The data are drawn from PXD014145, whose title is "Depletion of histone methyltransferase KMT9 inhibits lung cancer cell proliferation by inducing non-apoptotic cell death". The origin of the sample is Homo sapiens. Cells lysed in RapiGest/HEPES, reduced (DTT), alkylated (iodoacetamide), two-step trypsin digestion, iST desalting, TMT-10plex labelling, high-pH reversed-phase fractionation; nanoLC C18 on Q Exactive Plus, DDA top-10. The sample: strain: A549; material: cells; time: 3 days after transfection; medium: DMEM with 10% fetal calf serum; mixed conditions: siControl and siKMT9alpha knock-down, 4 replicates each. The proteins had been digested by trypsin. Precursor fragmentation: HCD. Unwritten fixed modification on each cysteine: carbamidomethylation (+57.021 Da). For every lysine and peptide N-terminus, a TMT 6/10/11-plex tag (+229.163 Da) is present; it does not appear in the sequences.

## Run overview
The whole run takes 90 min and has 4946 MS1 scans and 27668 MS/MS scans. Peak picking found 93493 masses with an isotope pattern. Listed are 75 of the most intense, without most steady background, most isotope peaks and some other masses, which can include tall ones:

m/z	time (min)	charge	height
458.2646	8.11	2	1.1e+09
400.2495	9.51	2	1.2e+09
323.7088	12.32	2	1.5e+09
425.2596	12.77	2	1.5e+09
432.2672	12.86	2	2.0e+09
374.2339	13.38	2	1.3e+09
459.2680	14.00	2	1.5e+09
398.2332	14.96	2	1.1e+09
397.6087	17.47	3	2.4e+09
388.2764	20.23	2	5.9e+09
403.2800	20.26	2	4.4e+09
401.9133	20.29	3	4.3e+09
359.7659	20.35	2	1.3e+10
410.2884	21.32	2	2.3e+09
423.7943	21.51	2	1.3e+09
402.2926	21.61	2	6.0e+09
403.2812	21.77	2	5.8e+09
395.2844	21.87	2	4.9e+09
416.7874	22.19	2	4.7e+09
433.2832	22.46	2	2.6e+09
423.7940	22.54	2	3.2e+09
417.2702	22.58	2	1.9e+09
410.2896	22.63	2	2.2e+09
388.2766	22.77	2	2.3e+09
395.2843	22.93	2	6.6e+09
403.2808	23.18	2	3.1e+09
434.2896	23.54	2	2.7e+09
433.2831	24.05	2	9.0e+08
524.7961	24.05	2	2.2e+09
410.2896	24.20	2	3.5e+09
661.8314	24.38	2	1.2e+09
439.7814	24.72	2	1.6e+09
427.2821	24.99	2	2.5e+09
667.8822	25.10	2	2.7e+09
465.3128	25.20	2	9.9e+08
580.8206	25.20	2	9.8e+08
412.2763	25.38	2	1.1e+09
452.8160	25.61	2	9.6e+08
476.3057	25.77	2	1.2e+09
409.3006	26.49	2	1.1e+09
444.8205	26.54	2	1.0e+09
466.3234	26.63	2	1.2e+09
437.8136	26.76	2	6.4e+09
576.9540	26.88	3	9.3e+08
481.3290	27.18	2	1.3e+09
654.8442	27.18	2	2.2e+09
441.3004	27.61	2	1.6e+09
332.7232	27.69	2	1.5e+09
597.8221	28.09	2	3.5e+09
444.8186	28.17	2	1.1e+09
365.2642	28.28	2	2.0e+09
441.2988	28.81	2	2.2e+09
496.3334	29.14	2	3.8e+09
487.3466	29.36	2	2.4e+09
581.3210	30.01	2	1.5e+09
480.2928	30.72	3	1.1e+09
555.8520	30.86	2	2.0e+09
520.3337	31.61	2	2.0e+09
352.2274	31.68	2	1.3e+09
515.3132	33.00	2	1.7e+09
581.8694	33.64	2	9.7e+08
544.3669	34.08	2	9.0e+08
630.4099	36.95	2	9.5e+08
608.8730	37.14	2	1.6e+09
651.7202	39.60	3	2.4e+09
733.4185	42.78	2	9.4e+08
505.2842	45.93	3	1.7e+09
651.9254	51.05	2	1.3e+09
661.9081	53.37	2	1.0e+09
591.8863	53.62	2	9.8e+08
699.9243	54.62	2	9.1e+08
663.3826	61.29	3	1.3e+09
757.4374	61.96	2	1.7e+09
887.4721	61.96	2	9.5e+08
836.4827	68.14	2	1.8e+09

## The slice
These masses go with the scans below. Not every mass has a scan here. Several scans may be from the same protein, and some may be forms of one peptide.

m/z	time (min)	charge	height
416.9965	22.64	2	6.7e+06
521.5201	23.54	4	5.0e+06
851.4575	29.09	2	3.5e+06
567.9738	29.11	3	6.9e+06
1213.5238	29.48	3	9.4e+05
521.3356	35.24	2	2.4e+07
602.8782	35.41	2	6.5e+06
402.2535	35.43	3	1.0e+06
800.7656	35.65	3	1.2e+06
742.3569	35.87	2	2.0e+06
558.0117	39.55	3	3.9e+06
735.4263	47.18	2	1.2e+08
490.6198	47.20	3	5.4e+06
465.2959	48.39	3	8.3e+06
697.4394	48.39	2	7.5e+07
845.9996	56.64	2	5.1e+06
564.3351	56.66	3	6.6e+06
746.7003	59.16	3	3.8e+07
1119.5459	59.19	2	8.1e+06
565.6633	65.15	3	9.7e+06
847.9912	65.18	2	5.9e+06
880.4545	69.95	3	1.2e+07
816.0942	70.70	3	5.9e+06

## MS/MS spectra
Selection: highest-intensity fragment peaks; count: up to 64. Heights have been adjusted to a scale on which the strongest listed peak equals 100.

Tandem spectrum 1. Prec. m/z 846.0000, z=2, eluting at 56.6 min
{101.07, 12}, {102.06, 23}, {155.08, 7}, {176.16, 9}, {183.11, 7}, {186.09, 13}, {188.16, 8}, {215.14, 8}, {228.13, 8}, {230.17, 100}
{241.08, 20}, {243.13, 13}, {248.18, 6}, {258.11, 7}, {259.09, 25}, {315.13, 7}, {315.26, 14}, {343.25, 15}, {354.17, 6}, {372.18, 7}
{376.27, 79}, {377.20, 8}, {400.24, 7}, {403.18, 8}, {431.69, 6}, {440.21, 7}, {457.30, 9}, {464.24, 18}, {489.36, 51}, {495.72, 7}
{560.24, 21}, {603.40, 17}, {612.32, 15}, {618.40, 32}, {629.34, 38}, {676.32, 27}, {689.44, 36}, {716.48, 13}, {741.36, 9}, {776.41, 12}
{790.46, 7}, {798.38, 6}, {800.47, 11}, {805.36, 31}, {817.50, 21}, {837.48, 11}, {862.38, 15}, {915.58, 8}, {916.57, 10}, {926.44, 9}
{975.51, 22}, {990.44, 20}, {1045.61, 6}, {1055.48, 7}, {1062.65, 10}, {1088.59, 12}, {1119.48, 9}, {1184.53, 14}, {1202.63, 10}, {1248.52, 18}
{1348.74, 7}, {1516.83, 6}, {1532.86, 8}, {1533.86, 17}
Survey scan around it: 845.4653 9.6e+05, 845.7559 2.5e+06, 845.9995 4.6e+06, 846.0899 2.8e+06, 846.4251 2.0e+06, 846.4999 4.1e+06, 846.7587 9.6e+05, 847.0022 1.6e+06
Putative peptide: LNGDFAQLNLK
Conf.: 0.99
Peaks accounted for:
230.17 cleaved tag
376.27 y1
489.36 y2
629.34 b4
975.51 b7
603.40 y3
612.32 b4-NH3
343.25 b1
315.26 a1
716.48 y4
776.41 b5
101.07 imm. Q
1088.59 b8
837.48 p-NH3^2+
1062.65 y7
1202.63 b9
457.30 b2
915.58 y6
1348.74 y10

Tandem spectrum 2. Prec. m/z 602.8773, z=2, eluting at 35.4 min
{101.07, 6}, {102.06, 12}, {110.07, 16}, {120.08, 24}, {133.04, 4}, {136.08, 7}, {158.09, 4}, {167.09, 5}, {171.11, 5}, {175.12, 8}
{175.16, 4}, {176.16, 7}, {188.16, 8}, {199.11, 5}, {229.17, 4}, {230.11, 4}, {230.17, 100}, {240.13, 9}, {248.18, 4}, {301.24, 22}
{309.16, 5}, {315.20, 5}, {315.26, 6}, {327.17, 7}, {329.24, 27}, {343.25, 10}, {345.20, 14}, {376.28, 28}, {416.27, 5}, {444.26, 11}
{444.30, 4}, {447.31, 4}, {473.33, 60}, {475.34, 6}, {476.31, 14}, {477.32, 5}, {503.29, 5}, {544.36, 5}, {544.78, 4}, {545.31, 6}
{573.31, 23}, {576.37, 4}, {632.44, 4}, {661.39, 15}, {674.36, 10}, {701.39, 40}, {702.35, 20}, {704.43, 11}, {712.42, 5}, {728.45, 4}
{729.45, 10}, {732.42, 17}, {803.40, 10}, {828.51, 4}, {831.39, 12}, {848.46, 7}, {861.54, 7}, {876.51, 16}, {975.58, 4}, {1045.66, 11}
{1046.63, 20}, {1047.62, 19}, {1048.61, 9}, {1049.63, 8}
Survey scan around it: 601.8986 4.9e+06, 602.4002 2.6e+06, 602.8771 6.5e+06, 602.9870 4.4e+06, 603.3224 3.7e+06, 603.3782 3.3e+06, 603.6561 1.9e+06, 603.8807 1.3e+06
Putative peptide: VFQGAPK
Conf.: 0.98
Peaks accounted for:
230.17 cleaved tag
473.33 y2
376.28 y1
329.24 b1
120.08 imm. F
301.24 a1
732.42 b5
876.51 y6
661.39 b4
476.31 b2
704.43 a5
729.45 y5
101.07 imm. Q
544.36 y3
712.42 y5-NH3
576.37 a3

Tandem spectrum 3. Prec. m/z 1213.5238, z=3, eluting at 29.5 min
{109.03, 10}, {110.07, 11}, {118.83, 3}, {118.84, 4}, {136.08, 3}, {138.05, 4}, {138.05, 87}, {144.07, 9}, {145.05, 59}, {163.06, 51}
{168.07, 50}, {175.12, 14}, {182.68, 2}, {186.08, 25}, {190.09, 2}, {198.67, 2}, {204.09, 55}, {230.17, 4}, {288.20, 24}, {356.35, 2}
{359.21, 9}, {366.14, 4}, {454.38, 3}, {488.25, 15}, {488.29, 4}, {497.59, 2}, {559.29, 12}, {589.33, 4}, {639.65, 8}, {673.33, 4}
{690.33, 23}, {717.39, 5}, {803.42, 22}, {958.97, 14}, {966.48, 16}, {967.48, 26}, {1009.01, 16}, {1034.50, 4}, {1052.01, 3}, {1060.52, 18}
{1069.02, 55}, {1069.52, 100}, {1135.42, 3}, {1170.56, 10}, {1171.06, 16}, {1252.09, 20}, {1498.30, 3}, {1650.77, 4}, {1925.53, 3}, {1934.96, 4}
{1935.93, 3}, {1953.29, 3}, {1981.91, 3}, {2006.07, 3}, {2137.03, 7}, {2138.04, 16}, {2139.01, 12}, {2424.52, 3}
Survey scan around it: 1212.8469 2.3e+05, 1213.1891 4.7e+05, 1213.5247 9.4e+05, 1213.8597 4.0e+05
Putative peptide: EEAMLYHN[Glycan:HexNAc2Hex8]QTAELR picked at isotope +2
Conf.: 0.90
Peaks accounted for:
1069.52 Y1^2+ M+1
138.05 oxonium HexNAc fragment
1069.02 Y1^2+
204.09 oxonium HexNAc
168.07 oxonium HexNAc-2H2O
967.48 Y0^2+
186.08 oxonium HexNAc-H2O
288.20 y2
690.33 b4
803.42 b5
966.48 b6
1171.06 Y2^2+ M+1
2138.04 Y1 M+1
488.25 b2
175.12 y1
559.29 b3
110.07 imm. H
1170.56 Y2^2+
359.21 b1
144.07 oxonium HexNAc fragment
2137.03 Y1
717.39 y6
366.14 oxonium HexHexNAc
488.29 y4
230.17 cleaved tag
589.33 y5
136.08 imm. Y

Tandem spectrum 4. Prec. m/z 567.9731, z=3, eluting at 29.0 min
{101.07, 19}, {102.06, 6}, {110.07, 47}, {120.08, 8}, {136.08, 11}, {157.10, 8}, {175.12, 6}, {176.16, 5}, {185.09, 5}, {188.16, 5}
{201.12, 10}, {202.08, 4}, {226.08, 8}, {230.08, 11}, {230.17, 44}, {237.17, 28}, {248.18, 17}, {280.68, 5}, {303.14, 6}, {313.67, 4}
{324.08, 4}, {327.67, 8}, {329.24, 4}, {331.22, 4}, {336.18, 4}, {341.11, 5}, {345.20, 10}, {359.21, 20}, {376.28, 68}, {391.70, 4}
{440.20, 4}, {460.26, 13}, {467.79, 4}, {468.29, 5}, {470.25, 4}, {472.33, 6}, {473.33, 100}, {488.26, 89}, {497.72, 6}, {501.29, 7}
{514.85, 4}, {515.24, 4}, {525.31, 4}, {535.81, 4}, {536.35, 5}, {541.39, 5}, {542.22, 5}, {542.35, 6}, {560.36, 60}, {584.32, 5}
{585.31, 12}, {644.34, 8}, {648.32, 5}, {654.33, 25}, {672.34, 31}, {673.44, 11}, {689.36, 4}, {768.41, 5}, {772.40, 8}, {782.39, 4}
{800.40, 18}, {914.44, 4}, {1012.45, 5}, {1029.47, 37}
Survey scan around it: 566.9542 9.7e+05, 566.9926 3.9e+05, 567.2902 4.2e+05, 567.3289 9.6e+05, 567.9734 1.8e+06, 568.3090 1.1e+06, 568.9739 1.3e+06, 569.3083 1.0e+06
Putative peptide: EEPSQNDISPK
Conf.: 0.99
Peaks accounted for:
473.33 y2
488.26 b2
376.28 y1
560.36 y3
230.17 cleaved tag
1029.47 b7
672.34 b4
237.17 y2^2+
654.33 b4-H2O
359.21 b1
101.07 imm. Q
800.40 b5
460.26 a2
585.31 b3
673.44 y4
230.08 ND internal
201.12 IS internal
772.40 a5
644.34 a4
157.10 PS-CO internal
542.35 y3-H2O
102.06 imm. E
1012.45 b7-NH3
280.68 y3^2+
185.09 PS internal
542.22 PSQND internal
470.25 b2-H2O
331.22 a1
914.44 b6
782.39 b5-H2O
202.08 ND-CO internal

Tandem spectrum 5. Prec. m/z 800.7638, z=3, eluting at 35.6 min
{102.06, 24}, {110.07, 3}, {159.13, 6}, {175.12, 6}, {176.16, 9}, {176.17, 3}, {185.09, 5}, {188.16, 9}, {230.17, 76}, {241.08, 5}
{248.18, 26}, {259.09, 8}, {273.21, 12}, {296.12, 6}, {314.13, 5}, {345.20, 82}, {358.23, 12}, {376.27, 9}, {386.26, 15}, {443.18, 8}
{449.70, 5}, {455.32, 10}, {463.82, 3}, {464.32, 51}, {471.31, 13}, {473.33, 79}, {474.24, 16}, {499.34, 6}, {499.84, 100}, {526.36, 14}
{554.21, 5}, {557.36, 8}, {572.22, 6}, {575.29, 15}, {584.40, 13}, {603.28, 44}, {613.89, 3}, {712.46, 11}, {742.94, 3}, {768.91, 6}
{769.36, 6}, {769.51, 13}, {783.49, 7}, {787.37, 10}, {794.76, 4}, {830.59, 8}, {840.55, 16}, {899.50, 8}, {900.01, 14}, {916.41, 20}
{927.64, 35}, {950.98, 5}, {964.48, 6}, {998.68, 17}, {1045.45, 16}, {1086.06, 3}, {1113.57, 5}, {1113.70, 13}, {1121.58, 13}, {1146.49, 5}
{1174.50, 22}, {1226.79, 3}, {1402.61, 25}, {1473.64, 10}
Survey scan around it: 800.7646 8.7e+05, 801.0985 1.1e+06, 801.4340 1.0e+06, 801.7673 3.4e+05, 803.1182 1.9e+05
Putative peptide: N[Deamidated]EEPSEEEIDAPKPK
Conf.: 0.99
Peaks accounted for:
499.84 y5^2+
345.20 b1
473.33 y2
230.17 cleaved tag
464.32 y4^2+
603.28 b3
927.64 y4
1402.61 b10
102.06 imm. E
1174.50 b8
916.41 b6
998.68 y5
474.24 b2
1045.45 b7
575.29 a3
526.36 APK internal
900.01 y12^2+ M+1
1113.70 y6
1473.64 b11
455.32 y2-H2O
787.37 b5
376.27 y1
259.09 EE internal
557.36 y6^2+
899.50 y12^2+
443.18 EEPS internal
830.59 y3
572.22 PSEEE internal
964.48 b13^2+
296.12 EPS-H2O internal
769.36 b5-H2O
185.09 PS internal
314.13 EPS internal
1146.49 a8
241.08 EE-H2O internal
794.76 p-H2O^3+
1226.79 y7
742.94 y9^2+
613.89 y7^2+

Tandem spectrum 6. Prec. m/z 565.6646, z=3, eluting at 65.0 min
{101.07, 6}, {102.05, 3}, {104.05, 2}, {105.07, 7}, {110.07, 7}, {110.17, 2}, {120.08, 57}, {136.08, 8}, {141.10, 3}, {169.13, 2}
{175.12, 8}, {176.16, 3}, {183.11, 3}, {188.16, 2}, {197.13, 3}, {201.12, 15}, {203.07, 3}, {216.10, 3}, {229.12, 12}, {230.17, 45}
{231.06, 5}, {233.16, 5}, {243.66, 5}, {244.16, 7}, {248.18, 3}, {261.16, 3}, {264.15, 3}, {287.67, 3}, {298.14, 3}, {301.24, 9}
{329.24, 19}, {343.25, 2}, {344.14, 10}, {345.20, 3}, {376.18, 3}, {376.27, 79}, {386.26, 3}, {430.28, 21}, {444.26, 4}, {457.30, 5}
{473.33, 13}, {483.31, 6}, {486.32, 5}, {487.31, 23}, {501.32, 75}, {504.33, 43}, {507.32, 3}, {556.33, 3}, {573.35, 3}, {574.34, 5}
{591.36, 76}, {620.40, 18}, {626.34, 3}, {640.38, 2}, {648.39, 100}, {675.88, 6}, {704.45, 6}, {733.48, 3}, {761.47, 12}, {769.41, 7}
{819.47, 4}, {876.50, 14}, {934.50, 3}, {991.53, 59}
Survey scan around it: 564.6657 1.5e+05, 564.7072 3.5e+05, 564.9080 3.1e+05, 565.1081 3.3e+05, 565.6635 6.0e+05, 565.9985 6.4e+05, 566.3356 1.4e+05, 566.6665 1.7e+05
Putative peptide: VTAFLDDLSQK
Conf.: 0.99
Peaks accounted for:
648.39 b4
376.27 y1
591.36 y3
501.32 b3
991.53 b7
120.08 imm. F
230.17 cleaved tag
504.33 y2
487.31 y2-NH3
430.28 b2
329.24 b1
620.40 a4
201.12 LS internal
876.50 b6
473.33 a3
229.12 LD internal
761.47 b5
344.14 LDD internal
301.24 a1
244.16 y2-NH3^2+
483.31 b3-H2O
704.45 y4
101.07 imm. Q
486.32 y2-H2O
231.06 DD internal
233.16 FL-CO internal
574.34 y3-NH3
819.47 y5
287.67 y3-NH3^2+
216.10 SQ internal
203.07 DD-CO internal
934.50 y6
376.18 FLD internal
733.48 a5
573.35 y3-H2O
261.16 FL internal
183.11 LS-H2O internal

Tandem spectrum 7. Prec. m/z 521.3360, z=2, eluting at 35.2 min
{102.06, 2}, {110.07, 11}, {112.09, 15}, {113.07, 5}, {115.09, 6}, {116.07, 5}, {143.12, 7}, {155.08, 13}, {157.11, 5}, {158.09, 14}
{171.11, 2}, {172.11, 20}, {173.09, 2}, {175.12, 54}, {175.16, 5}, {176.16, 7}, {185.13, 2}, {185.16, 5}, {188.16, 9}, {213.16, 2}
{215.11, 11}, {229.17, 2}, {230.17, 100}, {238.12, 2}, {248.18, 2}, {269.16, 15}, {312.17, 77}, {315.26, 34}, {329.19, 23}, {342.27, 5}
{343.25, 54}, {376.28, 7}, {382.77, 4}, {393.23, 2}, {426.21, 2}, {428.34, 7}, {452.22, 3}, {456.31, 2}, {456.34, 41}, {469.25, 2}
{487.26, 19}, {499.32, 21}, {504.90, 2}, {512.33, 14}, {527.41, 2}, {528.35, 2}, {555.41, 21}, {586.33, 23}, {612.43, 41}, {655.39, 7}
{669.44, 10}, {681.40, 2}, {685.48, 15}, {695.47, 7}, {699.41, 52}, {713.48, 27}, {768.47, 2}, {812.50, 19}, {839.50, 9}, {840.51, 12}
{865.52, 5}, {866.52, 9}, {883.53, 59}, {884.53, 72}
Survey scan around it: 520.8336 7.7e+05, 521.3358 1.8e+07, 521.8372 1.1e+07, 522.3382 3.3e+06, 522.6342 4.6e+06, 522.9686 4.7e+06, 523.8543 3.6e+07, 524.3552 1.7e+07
Putative peptide: ILVGTPGR
Conf.: 0.85
Other contenders: IIVGTPGR - 0.15
Fragments explained for the leading candidate:
230.17 cleaved tag
312.17 y3-NH3
343.25 b1
175.12 y1
699.41 y7
456.34 b2
612.43 b4
315.26 a1
713.48 b5
329.19 y3
586.33 y6
555.41 b3
487.26 y5
112.09 imm. R-NH3
685.48 a5
158.09 y1-NH3
512.33 p-H2O^2+
155.08 PG internal
215.11 y2-NH3
695.47 b5-H2O
428.34 a2
185.16 LV-CO internal
157.11 y1-H2O
469.25 y5-H2O
213.16 LV internal
527.41 a3
681.40 y7-H2O

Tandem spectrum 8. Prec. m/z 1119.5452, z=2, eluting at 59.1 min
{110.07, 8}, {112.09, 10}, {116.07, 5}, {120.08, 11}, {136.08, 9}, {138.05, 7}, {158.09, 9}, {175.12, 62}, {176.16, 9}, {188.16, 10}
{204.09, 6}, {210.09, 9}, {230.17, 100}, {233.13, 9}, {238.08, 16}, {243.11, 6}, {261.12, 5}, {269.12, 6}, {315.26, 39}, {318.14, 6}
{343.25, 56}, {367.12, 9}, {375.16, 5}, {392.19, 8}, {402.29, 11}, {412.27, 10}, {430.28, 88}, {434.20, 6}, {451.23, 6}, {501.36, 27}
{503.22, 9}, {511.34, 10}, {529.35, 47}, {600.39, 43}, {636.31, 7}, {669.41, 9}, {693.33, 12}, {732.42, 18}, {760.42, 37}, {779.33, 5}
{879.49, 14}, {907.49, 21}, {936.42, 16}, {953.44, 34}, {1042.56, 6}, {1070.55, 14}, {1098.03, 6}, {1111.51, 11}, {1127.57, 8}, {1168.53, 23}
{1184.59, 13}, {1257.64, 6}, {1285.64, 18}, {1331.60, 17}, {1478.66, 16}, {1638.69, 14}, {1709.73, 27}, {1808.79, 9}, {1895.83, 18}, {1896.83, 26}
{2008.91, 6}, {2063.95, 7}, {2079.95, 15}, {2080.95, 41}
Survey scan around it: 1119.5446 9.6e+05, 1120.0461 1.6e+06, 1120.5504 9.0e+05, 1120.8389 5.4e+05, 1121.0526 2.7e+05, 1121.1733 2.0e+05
Putative peptide: LSVACFYGGTPYGGQFER
Conf.: 0.99
Peaks accounted for:
230.17 cleaved tag
430.28 b2
175.12 y1
343.25 b1
529.35 b3
600.39 b4
315.26 a1
760.42 b5
953.44 y8
501.36 a3
1709.73 y15
1896.83 y17 M+1
1168.53 y11
907.49 b6
732.42 a5
1895.83 y17
1285.64 b10
1331.60 y12
936.42 y8-NH3
1478.66 y13
1070.55 b7
1638.69 y14
879.49 a6
1184.59 b9
693.33 y6
120.08 imm. F
1111.51 y10
402.29 a2
412.27 b2-H2O
511.34 b3-H2O
112.09 imm. R-NH3
503.22 PYGGQ internal
1808.79 y16
233.13 PY-CO internal
136.08 imm. Y
158.09 y1-NH3
1127.57 b8
636.31 y5
1042.56 a7
318.14 PYG internal
1257.64 a10
434.20 y3-NH3
243.11 GGQ internal
451.23 y3
261.12 PY internal
375.16 PYGG internal

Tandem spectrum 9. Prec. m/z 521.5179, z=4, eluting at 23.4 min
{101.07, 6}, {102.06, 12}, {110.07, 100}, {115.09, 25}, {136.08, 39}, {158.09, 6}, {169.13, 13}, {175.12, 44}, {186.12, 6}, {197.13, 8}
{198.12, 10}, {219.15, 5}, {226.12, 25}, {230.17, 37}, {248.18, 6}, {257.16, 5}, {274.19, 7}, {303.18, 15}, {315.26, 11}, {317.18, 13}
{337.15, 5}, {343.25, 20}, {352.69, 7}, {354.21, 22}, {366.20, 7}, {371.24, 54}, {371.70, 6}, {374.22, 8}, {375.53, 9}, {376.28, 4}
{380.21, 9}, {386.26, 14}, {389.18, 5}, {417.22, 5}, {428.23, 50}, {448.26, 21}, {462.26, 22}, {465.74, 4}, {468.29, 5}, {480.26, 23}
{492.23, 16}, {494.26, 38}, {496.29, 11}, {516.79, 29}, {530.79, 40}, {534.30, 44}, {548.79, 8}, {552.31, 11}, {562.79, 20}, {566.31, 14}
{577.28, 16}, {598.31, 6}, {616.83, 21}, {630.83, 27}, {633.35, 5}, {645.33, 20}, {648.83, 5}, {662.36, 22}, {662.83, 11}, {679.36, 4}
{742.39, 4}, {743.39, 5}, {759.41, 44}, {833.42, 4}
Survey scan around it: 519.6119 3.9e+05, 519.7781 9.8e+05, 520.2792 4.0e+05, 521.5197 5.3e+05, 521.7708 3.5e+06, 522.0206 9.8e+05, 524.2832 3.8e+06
Putative peptide: M[Oxidation]DERPIHAEPQYPVR
Conf.: 0.99
Peaks accounted for:
110.07 imm. H
371.24 y3
428.23 b2-CH4SO
759.41 y6
534.30 y4
175.12 y1
136.08 imm. Y
494.26 b6^2+
230.17 cleaved tag
226.12 PQ internal
354.21 y3-NH3
662.36 y5
562.79 b7^2+
645.33 y5-NH3
492.23 b2
169.13 PV-CO internal
102.06 imm. E
662.83 b9^2+
496.29 ERPI internal
198.12 PQ-CO internal
380.21 y6^2+
375.53 b7^3+
197.13 PV internal
274.19 y2
101.07 imm. Q
158.09 y1-NH3
598.31 b8^2+
186.12 y3^2+
371.70 y6-NH3^2+
389.18 PQY internal
257.16 y2-NH3
742.39 y6-NH3

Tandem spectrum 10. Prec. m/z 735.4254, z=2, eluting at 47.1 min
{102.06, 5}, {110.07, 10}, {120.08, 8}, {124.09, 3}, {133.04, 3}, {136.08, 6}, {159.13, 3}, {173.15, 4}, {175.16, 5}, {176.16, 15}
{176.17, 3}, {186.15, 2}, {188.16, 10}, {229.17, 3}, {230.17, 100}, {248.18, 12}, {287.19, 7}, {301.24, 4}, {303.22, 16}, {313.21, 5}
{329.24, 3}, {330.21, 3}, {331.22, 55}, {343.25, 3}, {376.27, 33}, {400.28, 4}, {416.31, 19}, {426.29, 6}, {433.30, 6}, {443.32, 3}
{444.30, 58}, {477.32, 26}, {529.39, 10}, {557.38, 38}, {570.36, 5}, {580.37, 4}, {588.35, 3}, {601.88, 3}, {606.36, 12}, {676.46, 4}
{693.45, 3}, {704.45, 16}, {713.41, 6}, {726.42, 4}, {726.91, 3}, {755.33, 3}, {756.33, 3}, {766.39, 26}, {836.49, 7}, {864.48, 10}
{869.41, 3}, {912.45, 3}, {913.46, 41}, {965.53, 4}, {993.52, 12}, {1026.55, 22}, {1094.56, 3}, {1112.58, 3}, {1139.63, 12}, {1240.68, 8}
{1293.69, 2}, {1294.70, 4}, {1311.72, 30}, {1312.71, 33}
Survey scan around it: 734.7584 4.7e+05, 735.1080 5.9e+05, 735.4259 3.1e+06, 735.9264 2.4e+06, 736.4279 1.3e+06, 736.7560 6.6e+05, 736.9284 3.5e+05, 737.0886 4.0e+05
Putative peptide: TIIFCETK
Conf.: 0.99
Peaks accounted for:
230.17 cleaved tag
444.30 b2
331.22 b1
913.46 y5
557.38 b3
376.27 y1
766.39 y4
477.32 y2
1026.55 y6
416.31 a2
303.22 a1
704.45 b4
606.36 y3
993.52 b6
1139.63 y7
529.39 a3
864.48 b5
120.08 imm. F
836.49 a5
426.29 b2-H2O
102.06 imm. E
726.42 p-H2O^2+
676.46 a4
965.53 a6
588.35 y3-H2O
133.04 imm. C(cam)
1094.56 b7
726.91 p-NH3^2+

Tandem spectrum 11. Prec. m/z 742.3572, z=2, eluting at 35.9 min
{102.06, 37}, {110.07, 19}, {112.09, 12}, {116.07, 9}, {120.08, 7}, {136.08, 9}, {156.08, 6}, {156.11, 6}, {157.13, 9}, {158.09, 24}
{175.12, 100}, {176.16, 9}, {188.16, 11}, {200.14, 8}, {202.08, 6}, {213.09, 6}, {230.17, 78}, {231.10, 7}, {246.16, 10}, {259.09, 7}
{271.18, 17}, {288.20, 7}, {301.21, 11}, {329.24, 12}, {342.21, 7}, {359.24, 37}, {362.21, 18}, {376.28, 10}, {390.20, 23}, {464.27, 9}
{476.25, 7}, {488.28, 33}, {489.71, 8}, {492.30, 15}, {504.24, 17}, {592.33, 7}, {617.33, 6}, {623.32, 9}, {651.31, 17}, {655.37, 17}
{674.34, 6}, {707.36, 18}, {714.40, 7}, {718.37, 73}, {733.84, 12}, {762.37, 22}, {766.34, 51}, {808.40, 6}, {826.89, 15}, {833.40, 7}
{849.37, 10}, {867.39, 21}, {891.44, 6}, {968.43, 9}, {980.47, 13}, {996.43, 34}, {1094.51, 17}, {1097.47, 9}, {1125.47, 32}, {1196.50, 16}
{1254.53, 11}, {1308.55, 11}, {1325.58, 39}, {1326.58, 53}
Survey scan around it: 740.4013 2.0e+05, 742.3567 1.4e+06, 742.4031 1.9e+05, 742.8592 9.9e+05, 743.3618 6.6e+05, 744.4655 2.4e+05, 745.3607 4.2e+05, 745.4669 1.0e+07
Putative peptide: CNFDTEEALR
Conf.: 0.99
Peaks accounted for:
175.12 y1
230.17 cleaved tag
718.37 y6
766.34 b4
359.24 y3
102.06 imm. E
996.43 b6
488.28 y4
1125.47 b7
158.09 y1-NH3
390.20 b1
867.39 b5
362.21 a1
1094.51 y9
651.31 b3
504.24 b2
271.18 y2-NH3
1196.50 b8
980.47 y8
733.84 p-NH3^2+
112.09 imm. R-NH3
849.37 b5-H2O
968.43 a6
623.32 a3
1097.47 a7
231.10 TE internal
288.20 y2
833.40 y7
342.21 y3-NH3
259.09 EE internal
476.25 a2
120.08 imm. F
213.09 TE-H2O internal
617.33 y5

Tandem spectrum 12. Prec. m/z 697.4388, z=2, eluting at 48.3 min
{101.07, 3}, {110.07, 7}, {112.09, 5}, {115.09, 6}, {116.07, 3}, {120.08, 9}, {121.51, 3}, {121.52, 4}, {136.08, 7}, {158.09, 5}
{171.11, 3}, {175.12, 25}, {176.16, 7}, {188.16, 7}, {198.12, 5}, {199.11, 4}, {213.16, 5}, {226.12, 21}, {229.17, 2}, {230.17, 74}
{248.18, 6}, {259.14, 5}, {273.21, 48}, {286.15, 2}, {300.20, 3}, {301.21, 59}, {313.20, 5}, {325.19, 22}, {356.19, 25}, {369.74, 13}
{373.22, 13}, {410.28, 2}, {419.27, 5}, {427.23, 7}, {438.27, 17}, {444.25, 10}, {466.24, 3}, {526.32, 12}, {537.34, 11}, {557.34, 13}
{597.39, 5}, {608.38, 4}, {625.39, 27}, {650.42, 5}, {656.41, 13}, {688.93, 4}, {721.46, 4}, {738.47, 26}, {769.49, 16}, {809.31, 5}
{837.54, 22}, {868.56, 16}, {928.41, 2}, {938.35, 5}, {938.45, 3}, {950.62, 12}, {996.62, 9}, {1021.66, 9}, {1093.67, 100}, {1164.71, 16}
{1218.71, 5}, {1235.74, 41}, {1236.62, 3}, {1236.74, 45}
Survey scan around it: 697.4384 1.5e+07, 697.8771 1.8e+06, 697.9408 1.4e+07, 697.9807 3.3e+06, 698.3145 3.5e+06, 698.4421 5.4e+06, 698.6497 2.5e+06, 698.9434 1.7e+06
Putative peptide: APQVLVLAPTR
Conf.: 0.99
Peaks accounted for:
1093.67 y10
230.17 cleaved tag
301.21 b1
273.21 a1
625.39 b4
738.47 b5
356.19 y3-NH3
175.12 y1
837.54 b6
325.19 PQV internal
226.12 PQ internal
438.27 PQVL internal
868.56 y8
769.49 y7
656.41 y6
557.34 y5
373.22 y3
526.32 b3
950.62 b7
537.34 PQVLV internal
444.25 y4
996.62 y9
1021.66 b8
427.23 y4-NH3
198.12 PQ-CO internal
259.14 y2-NH3
597.39 a4
213.16 VL internal
650.42 PQVLVL internal
112.09 imm. R-NH3
158.09 y1-NH3
688.93 p-NH3^2+
199.11 PT internal
101.07 imm. Q
171.11 PT-CO internal
Likely interfering peptide: CSGCDEIIFAEDYQR/3 at m/z 697.98, with y3 466.24, b5 809.31, y7 928.41, b6 938.35

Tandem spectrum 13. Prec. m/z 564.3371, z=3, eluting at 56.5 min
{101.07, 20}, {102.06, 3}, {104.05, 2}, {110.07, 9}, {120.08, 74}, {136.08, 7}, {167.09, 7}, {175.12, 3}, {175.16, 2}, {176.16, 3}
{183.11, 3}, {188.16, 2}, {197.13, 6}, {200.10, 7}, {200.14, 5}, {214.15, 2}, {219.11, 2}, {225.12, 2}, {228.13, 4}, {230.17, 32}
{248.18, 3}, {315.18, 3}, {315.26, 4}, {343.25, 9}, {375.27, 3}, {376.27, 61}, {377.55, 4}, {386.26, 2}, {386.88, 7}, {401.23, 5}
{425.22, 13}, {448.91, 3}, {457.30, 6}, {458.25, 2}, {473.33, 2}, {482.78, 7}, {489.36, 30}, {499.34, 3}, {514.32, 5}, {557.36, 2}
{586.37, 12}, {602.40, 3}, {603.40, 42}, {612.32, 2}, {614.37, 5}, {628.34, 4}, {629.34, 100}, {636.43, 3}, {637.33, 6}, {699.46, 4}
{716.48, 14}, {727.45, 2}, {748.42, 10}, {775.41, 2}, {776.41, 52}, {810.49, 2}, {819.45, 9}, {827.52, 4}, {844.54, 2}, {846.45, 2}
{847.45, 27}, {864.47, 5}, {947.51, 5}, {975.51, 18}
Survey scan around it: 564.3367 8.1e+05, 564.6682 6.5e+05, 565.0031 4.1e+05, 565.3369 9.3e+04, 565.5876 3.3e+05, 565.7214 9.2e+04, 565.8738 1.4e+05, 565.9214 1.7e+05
The same neutral mass as scan 1, in a different charge state and at about the same time. Recurring here: that scan's b2, b4, b5, b7, y1, y2, y3 and y4.
Putative peptide: LNGDFAQLNLK
Conf.: 0.99
Peaks accounted for:
629.34 b4
120.08 imm. F
376.27 y1
776.41 b5
603.40 y3
230.17 cleaved tag
489.36 y2
847.45 b6
101.07 imm. Q
975.51 b7
716.48 y4
586.37 y3-NH3
748.42 a5
343.25 b1
819.45 a6
200.10 AQ internal
457.30 b2
200.14 LN-CO internal
514.32 b3
947.51 a7
827.52 y5-NH3
699.46 y4-NH3
228.13 LN internal
315.26 a1
612.32 b4-NH3
844.54 y5
219.11 FA internal

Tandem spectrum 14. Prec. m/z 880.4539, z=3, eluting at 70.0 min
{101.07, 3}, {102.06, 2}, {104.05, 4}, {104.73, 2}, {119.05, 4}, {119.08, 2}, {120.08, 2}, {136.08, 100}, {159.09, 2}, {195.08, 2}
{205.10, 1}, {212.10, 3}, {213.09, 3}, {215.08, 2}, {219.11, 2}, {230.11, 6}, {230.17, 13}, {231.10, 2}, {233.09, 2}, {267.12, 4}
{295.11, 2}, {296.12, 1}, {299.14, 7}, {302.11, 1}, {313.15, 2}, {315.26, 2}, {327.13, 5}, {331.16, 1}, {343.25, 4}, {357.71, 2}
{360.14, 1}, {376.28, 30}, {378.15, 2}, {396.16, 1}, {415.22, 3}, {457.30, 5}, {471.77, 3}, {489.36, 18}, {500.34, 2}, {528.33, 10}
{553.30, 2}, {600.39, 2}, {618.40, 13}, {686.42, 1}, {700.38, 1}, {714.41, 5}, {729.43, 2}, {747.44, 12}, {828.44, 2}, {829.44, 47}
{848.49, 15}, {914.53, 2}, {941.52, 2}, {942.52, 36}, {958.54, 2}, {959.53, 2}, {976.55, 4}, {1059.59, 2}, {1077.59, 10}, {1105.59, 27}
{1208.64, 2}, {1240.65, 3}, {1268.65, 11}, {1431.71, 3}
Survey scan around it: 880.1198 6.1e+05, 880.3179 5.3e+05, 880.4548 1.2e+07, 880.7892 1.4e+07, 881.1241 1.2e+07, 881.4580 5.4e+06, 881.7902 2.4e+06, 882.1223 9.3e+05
Putative peptide: INAWDLYYYMTQTEELK
Conf.: 0.99
Peaks accounted for:
136.08 imm. Y
829.44 b5
942.52 b6
376.28 y1
1105.59 b7
489.36 y2
848.49 y5
618.40 y3
230.17 cleaved tag
747.44 y4
1268.65 b8
1077.59 y7
528.33 b3
299.14 YY-CO internal
230.11 TQ internal
714.41 b4
327.13 YY internal
457.30 b2
104.05 imm. M
343.25 b1
267.12 YM-CO internal
976.55 y6
101.07 imm. Q
212.10 TQ-H2O internal
213.09 TE-H2O internal
1431.71 b9
1240.65 a8
729.43 y4-H2O
600.39 y3-H2O
500.34 a3
959.53 y6-NH3
1208.64 y8
159.09 imm. W
233.09 MT internal
231.10 TE internal
378.15 YMT-H2O internal
295.11 YM internal
313.15 TQT-H2O internal
958.54 y6-H2O
315.26 a1
914.53 a6
102.06 imm. E
215.08 MT-H2O internal
1059.59 y7-H2O
302.11 WD internal
686.42 a4
360.14 TEE internal
205.10 MT-CO internal
331.16 TQT internal
396.16 YMT internal

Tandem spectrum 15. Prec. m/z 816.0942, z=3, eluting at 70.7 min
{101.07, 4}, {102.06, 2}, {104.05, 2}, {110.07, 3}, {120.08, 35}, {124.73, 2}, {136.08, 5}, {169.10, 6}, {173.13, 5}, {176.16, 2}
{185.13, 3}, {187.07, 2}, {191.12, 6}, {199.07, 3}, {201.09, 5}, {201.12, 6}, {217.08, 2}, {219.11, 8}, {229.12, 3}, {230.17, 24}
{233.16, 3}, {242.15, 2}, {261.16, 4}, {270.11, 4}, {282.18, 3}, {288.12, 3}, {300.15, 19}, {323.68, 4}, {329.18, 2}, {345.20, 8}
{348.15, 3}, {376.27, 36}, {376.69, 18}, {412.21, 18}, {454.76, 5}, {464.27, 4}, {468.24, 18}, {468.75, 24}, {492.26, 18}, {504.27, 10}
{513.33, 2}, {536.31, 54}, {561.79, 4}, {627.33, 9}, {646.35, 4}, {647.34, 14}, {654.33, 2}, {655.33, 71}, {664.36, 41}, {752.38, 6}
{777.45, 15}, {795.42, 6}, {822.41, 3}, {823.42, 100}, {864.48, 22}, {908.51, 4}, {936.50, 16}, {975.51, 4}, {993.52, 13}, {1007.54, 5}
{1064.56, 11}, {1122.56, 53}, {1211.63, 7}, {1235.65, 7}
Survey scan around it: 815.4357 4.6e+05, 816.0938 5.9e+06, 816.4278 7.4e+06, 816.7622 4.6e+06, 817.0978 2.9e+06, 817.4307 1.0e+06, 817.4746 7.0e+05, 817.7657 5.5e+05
Putative peptide: DFYPAIADLFAESLQCK
Conf.: 0.99
Peaks accounted for:
823.42 b5
655.33 b3
536.31 y2
1122.56 b8
664.36 y3
376.27 y1
120.08 imm. F
230.17 cleaved tag
864.48 y5
300.15 IAD internal
492.26 b2
468.24 PAIAD internal
936.50 b6
777.45 y4
647.34 y3-NH3
993.52 y6
1064.56 y7
627.33 a3
345.20 b1
219.11 FA internal
1235.65 b9
1211.63 y8
169.10 PA internal
752.38 b4
795.42 a5
191.12 FA-CO internal
201.12 SL internal
201.09 AE internal
1007.54 b7
136.08 imm. Y
173.13 SL-CO internal
464.27 a2
270.11 AES-H2O internal
261.16 LF internal
908.51 a6
975.51 y6-H2O
101.07 imm. Q
646.35 y3-H2O
185.13 AI internal
233.16 LF-CO internal
282.18 PAI internal
229.12 DL internal
288.12 AES internal
199.07 ES-H2O internal
348.15 FAE internal
242.15 LQ internal
187.07 AD internal
102.06 imm. E
217.08 ES internal
329.18 SLQ internal

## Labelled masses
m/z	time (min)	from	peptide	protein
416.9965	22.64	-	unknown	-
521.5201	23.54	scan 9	M[Oxidation]DERPIHAEPQYPVR	CDH2
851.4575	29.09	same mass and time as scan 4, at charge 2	EEPSQNDISPK	DDX21
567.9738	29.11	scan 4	EEPSQNDISPK	DDX21
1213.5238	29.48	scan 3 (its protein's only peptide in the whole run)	EEAMLYHN[Glycan:HexNAc2Hex8]QTAELR picked at isotope +2	P3H4 (rests on one peptide)
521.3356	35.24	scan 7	ILVGTPGR	DDX21 (or a close relative)
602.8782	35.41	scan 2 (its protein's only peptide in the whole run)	VFQGAPK	DHX33 (rests on one peptide)
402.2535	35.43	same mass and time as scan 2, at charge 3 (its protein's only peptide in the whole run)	VFQGAPK	DHX33 (rests on one peptide)
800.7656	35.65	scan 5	N[Deamidated]EEPSEEEIDAPKPK	DDX21
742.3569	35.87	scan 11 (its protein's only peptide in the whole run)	CNFDTEEALR	MIER1 (rests on one peptide)
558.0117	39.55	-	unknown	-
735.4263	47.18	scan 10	TIIFCETK	DDX21
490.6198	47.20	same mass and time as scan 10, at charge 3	TIIFCETK	DDX21
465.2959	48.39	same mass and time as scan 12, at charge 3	APQVLVLAPTR	DDX21
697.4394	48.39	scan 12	APQVLVLAPTR	DDX21
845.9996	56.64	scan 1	LNGDFAQLNLK	CDH2
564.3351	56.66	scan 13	LNGDFAQLNLK	CDH2
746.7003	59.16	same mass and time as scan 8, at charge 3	LSVACFYGGTPYGGQFER	DDX21
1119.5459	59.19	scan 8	LSVACFYGGTPYGGQFER	DDX21
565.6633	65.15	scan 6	VTAFLDDLSQK	NLN
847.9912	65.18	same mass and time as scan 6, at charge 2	VTAFLDDLSQK	NLN
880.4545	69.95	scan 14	INAWDLYYYMTQTEELK	NLN
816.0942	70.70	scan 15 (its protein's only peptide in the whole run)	DFYPAIADLFAESLQCK	P3H4 (rests on one peptide)

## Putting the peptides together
- Scans 1, 9 and 13: 2 peptides of Cadherin-2 (CDH2, P19022). These scans cover residues 657-667 and 809-823 of its 906 residues.
- Scans 3 and 15: 2 peptides of Endoplasmic reticulum protein SC65 (P3H4, Q92791). These scans cover residues 256-272 and 354-367 of its 437 residues.
- Scans 4, 5, 7, 8, 10 and 12: 6 peptides of Nucleolar RNA helicase 2 (DDX21, Q9NR30). These scans cover residues 81-91, 117-131, 260-270, 287-304, 311-318 and 441-448 of its 783 residues. 1 of the peptides could also come from a close relative.
- Scans 6 and 14: 2 peptides of Neurolysin, mitochondrial (NLN, Q9BYT8). These scans cover residues 315-325 and 356-372 of its 704 residues.